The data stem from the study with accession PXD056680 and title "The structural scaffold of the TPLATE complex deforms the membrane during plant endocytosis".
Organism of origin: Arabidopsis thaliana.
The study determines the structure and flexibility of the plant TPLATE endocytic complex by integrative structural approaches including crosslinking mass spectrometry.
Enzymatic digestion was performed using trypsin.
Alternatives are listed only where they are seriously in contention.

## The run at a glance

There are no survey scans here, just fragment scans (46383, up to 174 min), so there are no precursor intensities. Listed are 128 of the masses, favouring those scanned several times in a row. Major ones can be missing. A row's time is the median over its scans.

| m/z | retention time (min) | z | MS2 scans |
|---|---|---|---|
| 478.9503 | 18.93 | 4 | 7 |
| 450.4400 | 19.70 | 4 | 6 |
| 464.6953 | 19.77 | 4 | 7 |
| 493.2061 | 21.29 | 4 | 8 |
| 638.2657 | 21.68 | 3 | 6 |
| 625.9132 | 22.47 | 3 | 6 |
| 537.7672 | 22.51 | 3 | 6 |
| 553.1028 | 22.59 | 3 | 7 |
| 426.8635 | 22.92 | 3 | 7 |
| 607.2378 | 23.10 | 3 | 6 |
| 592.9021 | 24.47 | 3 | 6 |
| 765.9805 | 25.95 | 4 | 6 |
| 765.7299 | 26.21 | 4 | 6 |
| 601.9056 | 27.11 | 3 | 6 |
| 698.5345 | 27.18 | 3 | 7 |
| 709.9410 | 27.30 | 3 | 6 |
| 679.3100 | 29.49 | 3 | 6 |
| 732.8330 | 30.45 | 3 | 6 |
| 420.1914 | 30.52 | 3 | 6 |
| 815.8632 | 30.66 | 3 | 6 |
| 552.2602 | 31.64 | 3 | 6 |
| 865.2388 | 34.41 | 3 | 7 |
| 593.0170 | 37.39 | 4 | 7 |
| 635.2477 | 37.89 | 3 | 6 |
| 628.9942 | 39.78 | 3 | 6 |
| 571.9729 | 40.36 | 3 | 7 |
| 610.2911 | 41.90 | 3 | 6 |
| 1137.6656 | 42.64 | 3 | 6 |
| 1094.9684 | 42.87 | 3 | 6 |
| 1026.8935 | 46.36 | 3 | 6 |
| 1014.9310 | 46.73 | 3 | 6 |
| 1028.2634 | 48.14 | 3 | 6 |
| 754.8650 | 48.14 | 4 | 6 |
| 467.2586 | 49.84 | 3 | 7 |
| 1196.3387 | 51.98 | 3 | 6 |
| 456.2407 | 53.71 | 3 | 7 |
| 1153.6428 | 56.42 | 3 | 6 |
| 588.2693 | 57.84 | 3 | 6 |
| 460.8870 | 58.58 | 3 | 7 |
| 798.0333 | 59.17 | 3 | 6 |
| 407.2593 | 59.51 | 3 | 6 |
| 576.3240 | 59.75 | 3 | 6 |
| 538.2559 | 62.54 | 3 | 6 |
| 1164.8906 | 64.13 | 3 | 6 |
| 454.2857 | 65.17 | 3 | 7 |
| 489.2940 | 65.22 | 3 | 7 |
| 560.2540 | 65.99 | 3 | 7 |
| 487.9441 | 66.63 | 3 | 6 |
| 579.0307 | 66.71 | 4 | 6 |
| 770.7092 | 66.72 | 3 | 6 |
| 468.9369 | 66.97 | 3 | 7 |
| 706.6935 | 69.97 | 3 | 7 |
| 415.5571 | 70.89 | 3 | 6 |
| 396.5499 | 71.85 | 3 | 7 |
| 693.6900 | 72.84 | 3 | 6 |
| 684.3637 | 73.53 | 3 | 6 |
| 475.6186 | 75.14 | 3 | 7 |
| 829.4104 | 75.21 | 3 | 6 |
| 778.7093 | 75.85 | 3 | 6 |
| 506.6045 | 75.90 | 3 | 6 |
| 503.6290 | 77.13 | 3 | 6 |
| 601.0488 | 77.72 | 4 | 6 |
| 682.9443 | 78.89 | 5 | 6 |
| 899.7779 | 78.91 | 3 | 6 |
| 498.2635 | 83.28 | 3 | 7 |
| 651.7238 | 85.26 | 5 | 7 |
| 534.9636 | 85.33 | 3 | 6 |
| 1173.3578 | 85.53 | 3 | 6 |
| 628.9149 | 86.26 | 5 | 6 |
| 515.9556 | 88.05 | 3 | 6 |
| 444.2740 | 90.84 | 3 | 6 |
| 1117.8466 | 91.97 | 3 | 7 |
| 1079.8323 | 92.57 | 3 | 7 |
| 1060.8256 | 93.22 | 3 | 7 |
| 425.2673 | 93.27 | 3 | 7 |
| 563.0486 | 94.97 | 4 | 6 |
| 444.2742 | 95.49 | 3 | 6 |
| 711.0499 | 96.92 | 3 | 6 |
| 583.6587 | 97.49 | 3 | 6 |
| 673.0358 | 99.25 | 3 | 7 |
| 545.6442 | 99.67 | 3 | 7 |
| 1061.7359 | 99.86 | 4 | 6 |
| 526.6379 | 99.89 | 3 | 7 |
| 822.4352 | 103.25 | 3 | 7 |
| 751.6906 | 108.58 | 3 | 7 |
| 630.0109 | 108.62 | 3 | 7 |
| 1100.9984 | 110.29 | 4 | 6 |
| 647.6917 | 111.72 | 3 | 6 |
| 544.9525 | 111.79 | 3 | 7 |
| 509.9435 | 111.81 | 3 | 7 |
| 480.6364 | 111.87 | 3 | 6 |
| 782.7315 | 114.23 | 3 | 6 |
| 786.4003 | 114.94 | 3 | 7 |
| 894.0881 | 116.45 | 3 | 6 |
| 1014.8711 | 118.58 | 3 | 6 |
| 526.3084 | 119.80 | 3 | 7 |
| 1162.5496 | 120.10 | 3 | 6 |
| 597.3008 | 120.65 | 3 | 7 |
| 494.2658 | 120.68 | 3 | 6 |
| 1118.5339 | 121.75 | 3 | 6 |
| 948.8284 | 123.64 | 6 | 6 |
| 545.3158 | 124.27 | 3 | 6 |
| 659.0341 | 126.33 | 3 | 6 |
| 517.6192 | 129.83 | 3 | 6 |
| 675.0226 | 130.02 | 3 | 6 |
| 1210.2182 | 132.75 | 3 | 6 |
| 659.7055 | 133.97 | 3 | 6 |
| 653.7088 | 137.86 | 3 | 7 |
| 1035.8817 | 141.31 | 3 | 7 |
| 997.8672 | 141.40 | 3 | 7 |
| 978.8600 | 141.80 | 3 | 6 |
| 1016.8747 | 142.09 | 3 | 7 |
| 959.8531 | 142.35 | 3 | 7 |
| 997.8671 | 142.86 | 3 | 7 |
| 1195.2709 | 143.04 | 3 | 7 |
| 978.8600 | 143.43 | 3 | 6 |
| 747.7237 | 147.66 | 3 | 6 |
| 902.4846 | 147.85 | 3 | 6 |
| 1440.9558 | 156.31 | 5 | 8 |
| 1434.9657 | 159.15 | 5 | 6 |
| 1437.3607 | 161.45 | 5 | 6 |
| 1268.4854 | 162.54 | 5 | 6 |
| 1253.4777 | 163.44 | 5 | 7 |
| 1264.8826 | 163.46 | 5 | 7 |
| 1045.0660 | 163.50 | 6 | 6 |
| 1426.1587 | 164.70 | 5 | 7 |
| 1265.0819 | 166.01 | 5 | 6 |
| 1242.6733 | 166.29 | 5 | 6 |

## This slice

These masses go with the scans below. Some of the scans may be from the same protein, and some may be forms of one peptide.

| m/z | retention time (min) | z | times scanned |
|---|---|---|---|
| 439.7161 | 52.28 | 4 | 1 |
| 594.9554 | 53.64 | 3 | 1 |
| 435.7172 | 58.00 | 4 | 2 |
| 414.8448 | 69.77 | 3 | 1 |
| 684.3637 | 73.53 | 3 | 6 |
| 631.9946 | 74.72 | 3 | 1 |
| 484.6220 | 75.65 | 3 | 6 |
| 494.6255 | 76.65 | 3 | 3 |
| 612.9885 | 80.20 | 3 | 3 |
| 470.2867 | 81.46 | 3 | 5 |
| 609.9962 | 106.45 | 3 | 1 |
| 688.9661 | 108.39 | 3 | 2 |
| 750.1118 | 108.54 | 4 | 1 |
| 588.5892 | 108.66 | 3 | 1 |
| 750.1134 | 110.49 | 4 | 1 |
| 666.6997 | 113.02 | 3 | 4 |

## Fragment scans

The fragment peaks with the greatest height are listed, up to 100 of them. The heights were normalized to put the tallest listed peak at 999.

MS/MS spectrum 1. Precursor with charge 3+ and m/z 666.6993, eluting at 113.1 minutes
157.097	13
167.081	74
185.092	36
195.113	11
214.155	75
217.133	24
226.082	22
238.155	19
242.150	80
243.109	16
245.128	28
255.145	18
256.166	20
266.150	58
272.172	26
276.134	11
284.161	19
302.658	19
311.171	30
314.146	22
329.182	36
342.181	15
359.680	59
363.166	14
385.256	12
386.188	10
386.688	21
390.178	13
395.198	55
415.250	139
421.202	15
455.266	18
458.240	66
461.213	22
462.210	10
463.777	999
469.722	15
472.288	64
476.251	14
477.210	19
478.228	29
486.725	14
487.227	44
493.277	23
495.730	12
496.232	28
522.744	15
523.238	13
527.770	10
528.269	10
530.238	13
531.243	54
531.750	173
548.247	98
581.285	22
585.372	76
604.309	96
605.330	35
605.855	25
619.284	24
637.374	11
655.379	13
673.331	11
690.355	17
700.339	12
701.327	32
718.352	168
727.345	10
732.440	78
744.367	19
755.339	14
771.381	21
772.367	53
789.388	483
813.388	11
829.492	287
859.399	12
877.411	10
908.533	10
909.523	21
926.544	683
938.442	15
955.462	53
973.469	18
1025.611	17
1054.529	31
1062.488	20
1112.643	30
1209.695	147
Putative peptide: [Carbamidomethyl]-LASFQNAPSVPPFLSLPR [0.60]
From: Transducin/WD40 repeat-like superfamily protein (TWD40-2, F4KIH8), if the peptide is right
Assignments:
157.097 PS-CO internal
167.081 PS-H2O internal
185.092 PS internal
195.113 PP internal
214.155 a2
217.133 PF-CO internal
242.150 b2
243.109 QN internal
245.128 PF internal
255.145 y2-NH3
266.150 PSV-H2O internal
272.172 y2
276.134 FQ internal
284.161 PSV internal
311.171 b3-H2O
314.146 QNA internal
329.182 b3
342.181 PPF internal
363.166 SFQ internal
385.256 y3
390.178 FQN internal
415.250 y7++
455.266 PPFL internal
458.240 b4-H2O
461.213 FQNA internal
463.777 y8++
472.288 y4
476.251 b4
477.210 SFQN internal
585.372 y5
604.309 b5
655.379 PPFLSL internal
690.355 a6
700.339 b6-H2O
701.327 b6-NH3
718.352 b6
732.440 y6
771.381 b7-H2O
772.367 b7-NH3
789.388 b7
829.492 y7
908.533 y8-H2O
909.523 y8-NH3
926.544 y8
955.462 b9-H2O
973.469 b9
1025.611 y9
1054.529 b10-H2O
1112.643 y10
1209.695 y11

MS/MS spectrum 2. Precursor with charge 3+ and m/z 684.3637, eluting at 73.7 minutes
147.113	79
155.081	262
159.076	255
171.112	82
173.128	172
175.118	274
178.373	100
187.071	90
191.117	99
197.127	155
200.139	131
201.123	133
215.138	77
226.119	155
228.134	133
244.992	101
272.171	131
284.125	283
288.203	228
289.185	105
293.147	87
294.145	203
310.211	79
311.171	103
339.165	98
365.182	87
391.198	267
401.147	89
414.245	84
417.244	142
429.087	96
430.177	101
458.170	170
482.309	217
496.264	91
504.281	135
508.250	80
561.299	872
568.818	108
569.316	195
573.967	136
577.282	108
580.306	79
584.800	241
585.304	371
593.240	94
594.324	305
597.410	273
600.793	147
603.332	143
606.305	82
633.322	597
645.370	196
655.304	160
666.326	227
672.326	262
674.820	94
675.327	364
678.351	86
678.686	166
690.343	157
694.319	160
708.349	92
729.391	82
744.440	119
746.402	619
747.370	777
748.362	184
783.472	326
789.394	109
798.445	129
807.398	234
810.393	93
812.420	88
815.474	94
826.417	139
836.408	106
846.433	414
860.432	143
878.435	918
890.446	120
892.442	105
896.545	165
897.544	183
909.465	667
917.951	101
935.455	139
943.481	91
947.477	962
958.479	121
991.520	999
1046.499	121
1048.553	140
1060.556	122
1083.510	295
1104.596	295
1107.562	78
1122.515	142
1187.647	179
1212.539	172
Putative peptide: AVAEHGELALITVE[Carbamidomethyl]GSQAAK [0.65]
From: Transducin/WD40 repeat-like superfamily protein (TWD40-2, F4KIH8), if the peptide is right
Assignments:
147.113 y1
171.112 b2
200.139 y2-H2O
201.123 y2-NH3
289.185 y3
365.182 y7-H2O++
417.244 y4
496.264 b10++
504.281 y5
508.250 b5
561.299 y6
594.324 b12-H2O++
603.332 b12++
678.351 p-H2O+++
678.686 p-NH3+++
694.319 b7
747.370 y7
789.394 b8-H2O
807.398 b8
846.433 y8
860.432 b9-H2O
878.435 b9
947.477 y9
991.520 b10
1060.556 y10
1104.596 b11
1187.647 b12-H2O

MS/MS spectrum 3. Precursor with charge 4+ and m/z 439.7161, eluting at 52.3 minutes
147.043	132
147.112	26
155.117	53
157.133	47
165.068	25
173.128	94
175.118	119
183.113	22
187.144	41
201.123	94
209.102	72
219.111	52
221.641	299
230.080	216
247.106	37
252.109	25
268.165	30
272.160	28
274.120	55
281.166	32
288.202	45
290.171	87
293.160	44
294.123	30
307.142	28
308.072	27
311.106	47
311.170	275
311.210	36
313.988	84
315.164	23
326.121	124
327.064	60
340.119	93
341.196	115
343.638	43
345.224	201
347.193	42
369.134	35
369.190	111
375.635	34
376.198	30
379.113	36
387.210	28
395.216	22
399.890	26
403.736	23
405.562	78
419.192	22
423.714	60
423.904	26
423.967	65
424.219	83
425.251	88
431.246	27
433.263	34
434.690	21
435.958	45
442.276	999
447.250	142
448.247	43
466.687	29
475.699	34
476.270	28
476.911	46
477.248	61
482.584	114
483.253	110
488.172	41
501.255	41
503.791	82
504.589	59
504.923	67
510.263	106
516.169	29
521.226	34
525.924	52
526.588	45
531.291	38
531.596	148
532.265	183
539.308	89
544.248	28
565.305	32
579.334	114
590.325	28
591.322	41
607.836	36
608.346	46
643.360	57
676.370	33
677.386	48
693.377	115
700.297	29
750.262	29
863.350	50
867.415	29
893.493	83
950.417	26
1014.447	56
Putative peptide: YM[Oxidation]C[Carbamidomethyl]AHAISLNHPGIR [0.99]
From: Transducin/WD40 repeat-like superfamily protein (TWD40-2, F4KIH8)
Assignments:
173.128 IS-CO internal
175.118 y1
183.113 IS-H2O internal
201.123 IS internal
209.102 AH internal
221.641 y4++
247.106 b2-CH4SO
252.109 NH internal
268.165 PGI internal
272.160 AIS internal
288.202 y2
290.171 y5++
308.072 M[Oxidation]C[Carbamidomethyl] internal
311.106 b2
315.164 SLN internal
340.119 b5++
345.224 y3
347.193 y6++
369.134 C[Carbamidomethyl]AH internal
375.635 b6++
395.216 y7-NH3++
403.736 y7++
405.562 y11+++
423.714 p-CH4SO++++
423.967 p-CH4SO++++ 13C
424.219 p-CH4SO++++ 13C2
425.251 y4-NH3
442.276 y4
447.250 y8++
466.687 b8-H2O++
475.699 b8++
482.584 y13+++
503.791 y9++
516.169 M[Oxidation]C[Carbamidomethyl]AH internal
531.596 y14+++
539.308 y10++
579.334 y5
607.836 y11++
643.360 y12++
693.377 y6
750.262 b6
863.350 b7
893.493 y8

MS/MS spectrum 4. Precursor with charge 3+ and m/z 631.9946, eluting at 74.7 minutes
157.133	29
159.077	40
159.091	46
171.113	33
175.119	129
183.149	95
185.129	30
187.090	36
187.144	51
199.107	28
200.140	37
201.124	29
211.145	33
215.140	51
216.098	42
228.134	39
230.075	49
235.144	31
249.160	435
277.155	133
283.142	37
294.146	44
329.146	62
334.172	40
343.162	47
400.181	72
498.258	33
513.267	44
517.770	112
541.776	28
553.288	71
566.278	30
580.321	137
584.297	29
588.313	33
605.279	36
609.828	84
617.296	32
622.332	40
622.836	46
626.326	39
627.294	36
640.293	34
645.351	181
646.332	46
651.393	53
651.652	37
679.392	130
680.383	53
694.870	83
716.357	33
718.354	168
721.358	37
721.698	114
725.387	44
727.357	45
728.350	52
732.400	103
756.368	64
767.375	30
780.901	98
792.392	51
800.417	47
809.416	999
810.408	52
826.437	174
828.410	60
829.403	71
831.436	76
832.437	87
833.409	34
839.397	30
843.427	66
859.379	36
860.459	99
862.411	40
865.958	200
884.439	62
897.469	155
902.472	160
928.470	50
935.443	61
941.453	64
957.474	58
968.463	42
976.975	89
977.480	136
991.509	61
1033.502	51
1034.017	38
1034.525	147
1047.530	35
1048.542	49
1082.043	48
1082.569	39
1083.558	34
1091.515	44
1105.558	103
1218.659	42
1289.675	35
Putative peptide: YLGD[Carbamidomethyl]VAIAHATGAVWHR [0.90]
From: Transducin/WD40 repeat-like superfamily protein (TWD40-2, F4KIH8)
Assignments:
157.133 AI-CO internal
159.077 TG internal
159.091 immonium W
171.113 LG internal
175.119 y1
185.129 AI internal
228.134 GAV internal
230.075 GD[Carbamidomethyl] internal
249.160 a2
277.155 b2
329.146 GD[Carbamidomethyl]V internal
334.172 b3
343.162 LGD[Carbamidomethyl] internal
400.181 GD[Carbamidomethyl]VA internal
498.258 y3
517.770 y9++
553.288 y10++
609.828 y11++
626.326 p-NH3+++
645.351 y12++
694.870 y13++
725.387 y6
780.901 y14++
800.417 y15-H2O++
809.416 y15++
826.437 y7
860.459 b8
865.958 y16++
897.469 y8
1034.525 y9
1105.558 y10
1218.659 y11
1289.675 y12

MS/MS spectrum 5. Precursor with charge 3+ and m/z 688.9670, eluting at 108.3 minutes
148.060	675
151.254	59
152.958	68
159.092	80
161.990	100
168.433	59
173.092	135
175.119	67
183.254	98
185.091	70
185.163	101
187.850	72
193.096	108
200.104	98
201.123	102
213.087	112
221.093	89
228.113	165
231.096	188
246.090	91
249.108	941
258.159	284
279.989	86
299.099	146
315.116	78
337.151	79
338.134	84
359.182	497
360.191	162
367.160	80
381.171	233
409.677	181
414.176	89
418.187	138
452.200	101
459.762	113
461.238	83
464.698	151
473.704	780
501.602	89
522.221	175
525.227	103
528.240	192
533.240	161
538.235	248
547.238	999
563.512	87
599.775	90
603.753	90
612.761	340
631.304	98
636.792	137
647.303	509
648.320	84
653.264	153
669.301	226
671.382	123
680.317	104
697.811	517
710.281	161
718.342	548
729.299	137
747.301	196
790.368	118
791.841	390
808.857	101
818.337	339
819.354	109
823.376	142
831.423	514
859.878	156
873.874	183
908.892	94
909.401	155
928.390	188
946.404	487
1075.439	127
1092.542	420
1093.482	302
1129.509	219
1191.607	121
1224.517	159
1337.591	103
Putative peptide: EHHDDLAQFMLGMGYATE [0.99]
From: Transducin/WD40 repeat-like superfamily protein (TWD40-2, F4KIH8)
Assignments:
148.060 y1
173.092 AT internal
193.096 GY-CO internal
200.104 AQ internal
221.093 GY internal
231.096 y2-H2O
246.090 GMG internal
249.108 y2
409.677 b7++
464.698 b8-H2O++
473.704 b8++
522.221 y5-H2O
538.235 b9-H2O++
547.238 b9++
603.753 b10-H2O++
612.761 b10++
653.264 y6-H2O
669.301 b11++
697.811 b12++
710.281 y7-H2O
729.299 b6-H2O
747.301 b6
791.841 b14++
818.337 b7
823.376 y8-H2O
908.892 b16++
909.401 b16++ 13C
928.390 b8-H2O
946.404 b8
1093.482 b9
1224.517 b10
1337.591 b11

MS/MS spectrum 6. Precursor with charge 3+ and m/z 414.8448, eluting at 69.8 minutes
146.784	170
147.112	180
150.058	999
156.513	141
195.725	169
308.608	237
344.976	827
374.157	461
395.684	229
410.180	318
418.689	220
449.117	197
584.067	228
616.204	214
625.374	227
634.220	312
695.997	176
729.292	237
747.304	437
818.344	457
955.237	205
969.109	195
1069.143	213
Putative peptide: EHHDDLAQFM [0.85]
From: Transducin/WD40 repeat-like superfamily protein (TWD40-2, F4KIH8)
Assignments:
150.058 y1
308.608 b5-H2O++
374.157 b6++
616.204 b5-H2O
634.220 b5
729.292 b6-H2O
747.304 b6
818.344 b7

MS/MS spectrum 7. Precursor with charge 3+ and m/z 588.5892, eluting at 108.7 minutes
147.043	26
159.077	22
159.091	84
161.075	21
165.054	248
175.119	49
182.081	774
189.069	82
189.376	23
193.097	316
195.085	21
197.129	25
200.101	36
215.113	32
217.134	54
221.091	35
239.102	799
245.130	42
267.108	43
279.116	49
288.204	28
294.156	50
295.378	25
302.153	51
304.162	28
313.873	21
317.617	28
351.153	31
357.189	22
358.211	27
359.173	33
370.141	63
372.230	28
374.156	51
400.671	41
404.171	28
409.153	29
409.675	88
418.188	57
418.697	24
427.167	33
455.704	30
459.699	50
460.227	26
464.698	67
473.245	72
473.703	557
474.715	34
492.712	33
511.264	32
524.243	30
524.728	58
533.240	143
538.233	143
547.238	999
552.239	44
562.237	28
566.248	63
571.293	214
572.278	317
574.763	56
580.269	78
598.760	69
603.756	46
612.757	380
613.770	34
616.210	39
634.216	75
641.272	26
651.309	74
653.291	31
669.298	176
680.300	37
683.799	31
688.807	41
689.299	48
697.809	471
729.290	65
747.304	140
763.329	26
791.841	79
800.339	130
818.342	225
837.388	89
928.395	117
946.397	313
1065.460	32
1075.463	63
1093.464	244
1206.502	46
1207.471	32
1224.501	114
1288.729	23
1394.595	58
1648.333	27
Against scan 5, this peptide measures about 301.13 Da lighter. Recurring here: that scan's b8++, b9, b9++, b10, b10++, b11++, b12++ and b14++.
Putative peptide: EHHDDLAQFMLGMGY [0.99]
From: Transducin/WD40 repeat-like superfamily protein (TWD40-2, F4KIH8)
Assignments:
161.075 GM-CO internal
182.081 y1
189.069 GM internal
200.101 AQ internal
221.091 y2-H2O
239.102 y2
245.130 ML internal
267.108 b2
279.116 FM internal
302.153 MLG internal
317.617 b5++
359.173 LGMG internal
370.141 y3
374.156 b6++
400.671 b7-H2O++
404.171 b3
409.153 y4-H2O
409.675 b7++
427.167 y4
464.698 b8-H2O++
473.703 b8++
538.233 b9-H2O++
547.238 b9++
603.756 b10-H2O++
612.757 b10++
616.210 b5-H2O
634.216 b5
669.298 b11++
688.807 b12-H2O++
689.299 b12-NH3++
697.809 b12++
729.290 b6-H2O
747.304 b6
763.329 b13++
791.841 b14++
800.339 b7-H2O
818.342 b7
928.395 b8-H2O
946.397 b8
1075.463 b9-H2O
1093.464 b9
1206.502 b10-H2O
1207.471 b10-NH3
1224.501 b10

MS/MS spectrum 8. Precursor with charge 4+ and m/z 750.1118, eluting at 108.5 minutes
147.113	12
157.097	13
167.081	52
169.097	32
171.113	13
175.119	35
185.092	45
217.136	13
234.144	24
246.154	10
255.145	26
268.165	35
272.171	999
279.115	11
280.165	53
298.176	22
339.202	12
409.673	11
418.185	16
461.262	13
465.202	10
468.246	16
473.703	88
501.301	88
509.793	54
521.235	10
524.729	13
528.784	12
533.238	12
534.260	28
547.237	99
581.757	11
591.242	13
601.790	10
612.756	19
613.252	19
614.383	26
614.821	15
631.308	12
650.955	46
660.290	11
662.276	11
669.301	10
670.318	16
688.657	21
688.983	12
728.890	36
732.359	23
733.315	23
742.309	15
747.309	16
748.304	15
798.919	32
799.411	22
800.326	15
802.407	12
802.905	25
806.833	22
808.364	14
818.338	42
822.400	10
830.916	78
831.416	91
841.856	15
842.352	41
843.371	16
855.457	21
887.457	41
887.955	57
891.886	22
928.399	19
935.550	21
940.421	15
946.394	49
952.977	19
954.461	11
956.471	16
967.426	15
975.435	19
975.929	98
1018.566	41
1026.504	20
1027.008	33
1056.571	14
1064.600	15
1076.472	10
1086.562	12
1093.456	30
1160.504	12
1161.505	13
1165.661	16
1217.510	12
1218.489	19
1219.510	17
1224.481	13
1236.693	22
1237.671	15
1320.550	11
Against scan 5, this peptide measures about 932.54 Da heavier. Recurring here: scan 5's b6, b7, b7++, b8, b8++, b9++, b10++ and b11++.
Putative peptide: EHHDDLAQFMLGM[Oxidation]GYATEALHLPGISK [0.99]
From: Transducin/WD40 repeat-like superfamily protein (TWD40-2, F4KIH8)
Assignments:
147.113 y1
234.144 y2
268.165 LPG internal
409.673 b7++
473.703 b8++
501.301 y5
547.237 b9++
612.756 b10++
613.252 b10++ 13C
614.383 y6
660.290 b11-H2O++
669.301 b11++
728.890 y14++
747.309 b6
798.919 y16-CH4SO++
800.326 b7-H2O
802.407 y15++
818.338 b7
822.400 y16-NH3++
830.916 y16++
831.416 y16++ 13C
855.457 y17-CH4SO++
887.457 y17++
887.955 y17++ 13C
928.399 b8-H2O
935.550 y9
946.394 b8
952.977 y18++
1026.504 y19++
1027.008 y19++ 13C
1064.600 y10
1093.456 b9
1165.661 y11
1236.693 y12
1320.550 b11-NH3

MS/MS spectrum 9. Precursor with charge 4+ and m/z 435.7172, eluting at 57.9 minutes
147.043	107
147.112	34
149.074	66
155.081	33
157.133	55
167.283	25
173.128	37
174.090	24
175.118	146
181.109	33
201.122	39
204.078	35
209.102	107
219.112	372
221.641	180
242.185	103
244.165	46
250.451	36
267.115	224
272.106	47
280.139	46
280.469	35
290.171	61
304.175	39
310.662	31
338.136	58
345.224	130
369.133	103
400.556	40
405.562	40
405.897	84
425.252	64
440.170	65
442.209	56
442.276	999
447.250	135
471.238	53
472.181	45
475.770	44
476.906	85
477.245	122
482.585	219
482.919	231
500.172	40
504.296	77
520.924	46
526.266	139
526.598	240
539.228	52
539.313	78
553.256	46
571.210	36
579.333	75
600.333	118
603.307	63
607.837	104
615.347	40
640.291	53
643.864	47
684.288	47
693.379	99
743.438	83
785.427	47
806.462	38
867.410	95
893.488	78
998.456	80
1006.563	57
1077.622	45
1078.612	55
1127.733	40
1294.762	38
Compared with scan 3, the neutral mass is about 16.00 Da lighter. Recurring here: that scan's y5++, y6, y8, y8++, y10++, y11++, y11+++ and y13+++. Shifted by that mass, divided by the ion's charge: that scan's y14+++ to 526.266.
Putative peptide: YMC[Carbamidomethyl]AHAISLNHPGIR [0.99]
From: Transducin/WD40 repeat-like superfamily protein (TWD40-2, F4KIH8)
Assignments:
155.081 PG internal
173.128 IS-CO internal
175.118 y1
181.109 AH-CO internal
201.122 IS internal
209.102 AH internal
221.641 y4++
267.115 a2
280.139 AHA internal
290.171 y5++
345.224 y3
369.133 C[Carbamidomethyl]AH internal
405.562 y11+++
425.252 y4-NH3
440.170 C[Carbamidomethyl]AHA internal
442.276 y4
447.250 y8++
482.585 y13+++
482.919 y13+++ 13C
500.172 MC[Carbamidomethyl]AH internal
526.266 y14+++
526.598 y14+++ 13C
539.313 y10++
579.333 y5
607.837 y11++
693.379 y6
806.462 y7
893.488 y8
1006.563 y9
1077.622 y10

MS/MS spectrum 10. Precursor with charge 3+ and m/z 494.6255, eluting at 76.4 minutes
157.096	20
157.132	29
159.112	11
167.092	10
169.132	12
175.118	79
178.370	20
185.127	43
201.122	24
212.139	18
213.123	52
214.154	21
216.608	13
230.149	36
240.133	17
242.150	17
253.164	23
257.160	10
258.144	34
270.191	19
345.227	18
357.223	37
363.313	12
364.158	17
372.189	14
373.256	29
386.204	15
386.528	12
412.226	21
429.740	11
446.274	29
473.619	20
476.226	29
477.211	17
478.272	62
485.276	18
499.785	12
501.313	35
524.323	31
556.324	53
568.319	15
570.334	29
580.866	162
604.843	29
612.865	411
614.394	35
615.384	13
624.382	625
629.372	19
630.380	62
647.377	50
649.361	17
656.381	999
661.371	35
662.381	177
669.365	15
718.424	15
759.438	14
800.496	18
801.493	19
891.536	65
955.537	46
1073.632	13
Putative peptide: [Carbamidomethyl]-ISLRPPM[Oxidation]LQVVR [0.85]
From: Transducin/WD40 repeat-like superfamily protein (TWD40-2, F4KIH8)
Assignments:
175.118 y1
201.122 SL internal
214.154 LQ-CO internal
230.149 a2
240.133 b2-H2O
242.150 LQ internal
257.160 y2-NH3
258.144 b2
270.191 LR internal
357.223 SLR internal
373.256 y3
446.274 y8-CH4SO++
478.272 y8++
501.313 y4
524.323 y9-CH4SO++
556.324 y9++
580.866 y10-CH4SO++
604.843 b10++
612.865 y10++
614.394 y5
624.382 b5
647.377 y11-H2O++
656.381 y11++
891.536 y8-CH4SO
955.537 y8

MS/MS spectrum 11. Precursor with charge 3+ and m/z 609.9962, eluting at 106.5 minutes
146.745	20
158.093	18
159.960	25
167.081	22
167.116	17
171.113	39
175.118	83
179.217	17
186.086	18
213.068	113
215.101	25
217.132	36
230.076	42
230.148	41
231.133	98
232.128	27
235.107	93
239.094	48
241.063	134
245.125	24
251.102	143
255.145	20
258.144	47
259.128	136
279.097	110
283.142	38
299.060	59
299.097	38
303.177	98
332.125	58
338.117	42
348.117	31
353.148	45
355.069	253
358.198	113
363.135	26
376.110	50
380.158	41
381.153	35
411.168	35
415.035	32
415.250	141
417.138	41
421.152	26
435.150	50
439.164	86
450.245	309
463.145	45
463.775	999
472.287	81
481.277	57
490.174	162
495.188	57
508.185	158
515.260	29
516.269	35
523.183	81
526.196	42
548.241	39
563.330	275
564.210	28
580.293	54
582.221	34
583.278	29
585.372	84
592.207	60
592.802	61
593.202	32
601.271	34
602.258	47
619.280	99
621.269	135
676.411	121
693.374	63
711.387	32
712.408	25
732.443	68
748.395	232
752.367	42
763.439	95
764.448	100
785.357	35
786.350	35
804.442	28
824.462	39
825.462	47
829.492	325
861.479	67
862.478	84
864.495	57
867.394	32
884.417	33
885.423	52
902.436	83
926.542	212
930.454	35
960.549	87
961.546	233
Putative peptide: ASFQNAPSVPPFLSLPR [0.99]
From: Transducin/WD40 repeat-like superfamily protein (TWD40-2, F4KIH8)
Assignments:
158.093 y1-NH3
175.118 y1
255.145 y2-NH3
283.142 NAP internal
415.250 y7++
463.775 y8++
472.287 y4
548.241 b5
585.372 y5
601.271 b6-H2O
602.258 b6-NH3
619.280 b6
732.443 y6
785.357 b8-H2O
786.350 b8-NH3
829.492 y7
884.417 b9-H2O
902.436 b9
926.542 y8

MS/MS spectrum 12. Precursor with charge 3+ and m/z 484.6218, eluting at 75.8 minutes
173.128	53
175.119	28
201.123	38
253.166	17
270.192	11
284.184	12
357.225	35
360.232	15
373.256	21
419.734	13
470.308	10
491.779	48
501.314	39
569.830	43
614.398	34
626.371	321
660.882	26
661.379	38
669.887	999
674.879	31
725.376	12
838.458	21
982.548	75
Putative peptide: unassigned

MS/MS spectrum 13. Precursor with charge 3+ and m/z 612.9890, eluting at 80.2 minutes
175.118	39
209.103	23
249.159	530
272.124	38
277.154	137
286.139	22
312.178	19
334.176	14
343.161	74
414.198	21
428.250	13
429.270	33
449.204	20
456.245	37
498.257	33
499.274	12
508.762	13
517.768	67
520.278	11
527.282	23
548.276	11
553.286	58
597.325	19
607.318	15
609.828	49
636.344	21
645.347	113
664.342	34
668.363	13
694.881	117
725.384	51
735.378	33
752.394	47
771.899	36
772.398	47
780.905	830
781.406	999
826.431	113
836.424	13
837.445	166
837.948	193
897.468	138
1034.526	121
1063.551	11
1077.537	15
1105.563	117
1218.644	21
Relative to scan 4, this peptide measures about 57.02 Da lighter. Recurring here: that scan's y9, y9++, y10, y10++, y11, y11++, y12++ and y13++. Shifted by that mass, divided by the ion's charge: scan 4's y14++ to 752.394, y15++ to 780.905, y16++ to 837.445.
Putative peptide: YLGDVAIAHATGAVWHR [0.99]
From: Transducin/WD40 repeat-like superfamily protein (TWD40-2, F4KIH8)
Assignments:
175.118 y1
209.103 AH internal
249.159 a2
272.124 GDV internal
277.154 b2
286.139 LGD internal
312.178 y2
334.176 b3
343.161 GDVA internal
449.204 b4
498.257 y3
508.762 y9-H2O++
517.768 y9++
520.278 a5
548.276 b5
553.286 y10++
597.325 y4
607.318 p-NH3+++
609.828 y11++
636.344 y12-H2O++
645.347 y12++
668.363 y5
694.881 y13++
725.384 y6
752.394 y14++
771.899 y15-H2O++
772.398 y15-NH3++
780.905 y15++
781.406 y15++ 13C
826.431 y7
837.445 y16++
837.948 y16++ 13C
897.468 y8
1034.526 y9
1105.563 y10
1218.644 y11

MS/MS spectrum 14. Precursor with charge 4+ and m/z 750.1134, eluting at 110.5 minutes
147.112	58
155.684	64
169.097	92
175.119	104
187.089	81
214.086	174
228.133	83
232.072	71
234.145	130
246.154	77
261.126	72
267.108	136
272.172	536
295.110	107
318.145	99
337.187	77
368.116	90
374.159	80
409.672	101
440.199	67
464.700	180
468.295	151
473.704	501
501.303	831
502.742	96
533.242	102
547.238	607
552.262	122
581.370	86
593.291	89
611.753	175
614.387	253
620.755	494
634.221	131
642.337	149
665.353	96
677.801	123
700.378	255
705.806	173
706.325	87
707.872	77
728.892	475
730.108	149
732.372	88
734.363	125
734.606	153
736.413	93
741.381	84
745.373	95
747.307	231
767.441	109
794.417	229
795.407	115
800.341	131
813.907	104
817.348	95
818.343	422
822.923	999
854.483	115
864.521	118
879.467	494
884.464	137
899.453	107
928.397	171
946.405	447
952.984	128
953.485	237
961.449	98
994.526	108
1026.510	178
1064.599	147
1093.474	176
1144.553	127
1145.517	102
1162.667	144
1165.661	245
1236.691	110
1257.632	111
Same precursor as scan 8, but 2 min later. A modification may sit on another residue here, which would move the fragments between the two sites. The peaks in common include that scan's y5, y6, y10, y11, y12, y14++, y18++ and y19++.
Putative peptide: EHHDDLAQFM[Oxidation]LGMGYATEALHLPGISK [0.99]
From: Transducin/WD40 repeat-like superfamily protein (TWD40-2, F4KIH8)
Assignments:
147.112 y1
234.145 y2
261.126 M[Oxidation]L internal
267.108 b2
295.110 FM[Oxidation] internal
374.159 b6++
409.672 b7++
464.700 b8-H2O++
473.704 b8++
501.303 y5
547.238 b9++
611.753 b10-H2O++
614.387 y6
620.755 b10++
634.221 b5
700.378 y13++
705.806 b12++
728.892 y14++
747.307 b6
794.417 y15++
800.341 b7-H2O
813.907 y16-H2O++
818.343 b7
822.923 y16++
864.521 y8
879.467 y17++
928.397 b8-H2O
946.405 b8
952.984 y18++
953.485 y18++ 13C
1026.510 y19++
1064.599 y10
1093.474 b9
1165.661 y11
1236.691 y12

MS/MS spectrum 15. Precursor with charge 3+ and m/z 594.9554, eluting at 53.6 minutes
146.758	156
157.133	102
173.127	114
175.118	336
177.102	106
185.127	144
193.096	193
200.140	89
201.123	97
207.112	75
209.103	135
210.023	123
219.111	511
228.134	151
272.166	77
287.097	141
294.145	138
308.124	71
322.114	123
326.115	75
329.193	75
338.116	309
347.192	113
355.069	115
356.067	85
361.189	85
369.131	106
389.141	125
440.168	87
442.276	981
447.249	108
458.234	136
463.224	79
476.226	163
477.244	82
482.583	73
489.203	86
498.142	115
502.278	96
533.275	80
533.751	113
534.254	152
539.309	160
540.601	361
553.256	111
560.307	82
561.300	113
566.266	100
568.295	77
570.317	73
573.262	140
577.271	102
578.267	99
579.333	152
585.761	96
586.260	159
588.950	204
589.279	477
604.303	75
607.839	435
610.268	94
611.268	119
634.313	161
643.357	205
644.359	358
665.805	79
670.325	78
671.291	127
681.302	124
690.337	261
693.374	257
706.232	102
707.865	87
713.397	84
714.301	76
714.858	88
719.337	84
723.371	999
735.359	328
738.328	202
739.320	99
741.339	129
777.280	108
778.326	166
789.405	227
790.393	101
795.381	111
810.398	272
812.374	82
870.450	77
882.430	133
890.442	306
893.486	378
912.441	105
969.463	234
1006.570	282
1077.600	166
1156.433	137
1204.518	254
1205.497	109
Putative peptide: [Carbamyl]-YMC[Carbamidomethyl]AHAISLNHPGIR [0.45]
From: Transducin/WD40 repeat-like superfamily protein (TWD40-2, F4KIH8), if the peptide is right
Assignments:
175.118 y1
338.116 b2
347.192 y6++
369.131 C[Carbamidomethyl]AH internal
389.141 b6++
440.168 C[Carbamidomethyl]AHA internal
442.276 y4
447.249 y8++
482.583 y13+++
489.203 b8++
498.142 b3
539.309 y10++
579.333 y5
588.950 p-H2O+++
589.279 p-NH3+++
607.839 y11++
643.357 y12++
671.291 b11++
693.374 y6
706.232 b5
714.858 y13-NH3++
723.371 y13++
739.320 b13-H2O++
777.280 b6
893.486 y8
1006.570 y9
1077.600 y10
1204.518 b10

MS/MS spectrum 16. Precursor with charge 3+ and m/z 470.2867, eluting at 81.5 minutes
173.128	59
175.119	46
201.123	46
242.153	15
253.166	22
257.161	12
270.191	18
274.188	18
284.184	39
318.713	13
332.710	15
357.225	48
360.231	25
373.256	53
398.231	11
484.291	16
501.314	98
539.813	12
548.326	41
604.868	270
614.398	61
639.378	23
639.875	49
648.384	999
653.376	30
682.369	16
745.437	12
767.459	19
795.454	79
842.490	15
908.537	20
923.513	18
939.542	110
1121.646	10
Against scan 10, the neutral mass is about 73.02 Da lighter. Shared peaks include scan 10's y1, y3, y4 and y5.
Putative peptide: ISLRPPMLQVVR [0.99]
From: Transducin/WD40 repeat-like superfamily protein (TWD40-2, F4KIH8)
Assignments:
173.128 a2
175.119 y1
201.123 b2
257.161 y2-NH3
270.191 LR internal
274.188 y2
284.184 b5++
332.710 b6++
357.225 SLR internal
373.256 y3
398.231 b7++
484.291 y4-NH3
501.314 y4
539.813 y9-NH3++
548.326 y9++
604.868 y10++
614.398 y5
639.378 y11-H2O++
639.875 y11-NH3++
648.384 y11++
745.437 y6
767.459 a7
795.454 b7
842.490 y7
908.537 b8
939.542 y8

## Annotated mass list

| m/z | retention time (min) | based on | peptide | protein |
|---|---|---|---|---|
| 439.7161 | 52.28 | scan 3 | YM[Oxidation]C[Carbamidomethyl]AHAISLNHPGIR | TWD40-2 |
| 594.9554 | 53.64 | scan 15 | [Carbamyl]-YMC[Carbamidomethyl]AHAISLNHPGIR (only a guess) | TWD40-2, if the peptide is right |
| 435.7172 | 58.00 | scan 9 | YMC[Carbamidomethyl]AHAISLNHPGIR | TWD40-2 |
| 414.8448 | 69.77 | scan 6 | EHHDDLAQFM | TWD40-2 |
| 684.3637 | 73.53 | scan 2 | AVAEHGELALITVE[Carbamidomethyl]GSQAAK (uncertain) | TWD40-2, if the peptide is right |
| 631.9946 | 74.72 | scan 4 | YLGD[Carbamidomethyl]VAIAHATGAVWHR | TWD40-2 |
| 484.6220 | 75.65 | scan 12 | unlabelled | - |
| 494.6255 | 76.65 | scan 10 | [Carbamidomethyl]-ISLRPPM[Oxidation]LQVVR | TWD40-2 |
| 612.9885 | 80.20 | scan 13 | YLGDVAIAHATGAVWHR | TWD40-2 |
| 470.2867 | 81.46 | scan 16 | ISLRPPMLQVVR | TWD40-2 |
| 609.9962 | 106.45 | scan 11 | ASFQNAPSVPPFLSLPR | TWD40-2 |
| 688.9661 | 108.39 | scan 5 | EHHDDLAQFMLGMGYATE | TWD40-2 |
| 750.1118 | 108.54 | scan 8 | EHHDDLAQFMLGM[Oxidation]GYATEALHLPGISK | TWD40-2 |
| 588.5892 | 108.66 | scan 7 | EHHDDLAQFMLGMGY | TWD40-2 |
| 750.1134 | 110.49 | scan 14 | EHHDDLAQFM[Oxidation]LGMGYATEALHLPGISK | TWD40-2 |
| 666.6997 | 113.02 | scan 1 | [Carbamidomethyl]-LASFQNAPSVPPFLSLPR (uncertain) | TWD40-2, if the peptide is right |

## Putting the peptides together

- Scans 3, 4, 5, 6, 7, 8, 9, 10, 11, 13, 14 and 16: 8 peptides of Transducin/WD40 repeat-like superfamily protein (TWD40-2, F4KIH8). These scans cover residues 716-732, 798-809, 811-827, 886-900 and 923-949 of its 1377 residues. Scans 1, 2 and 15 may belong here too.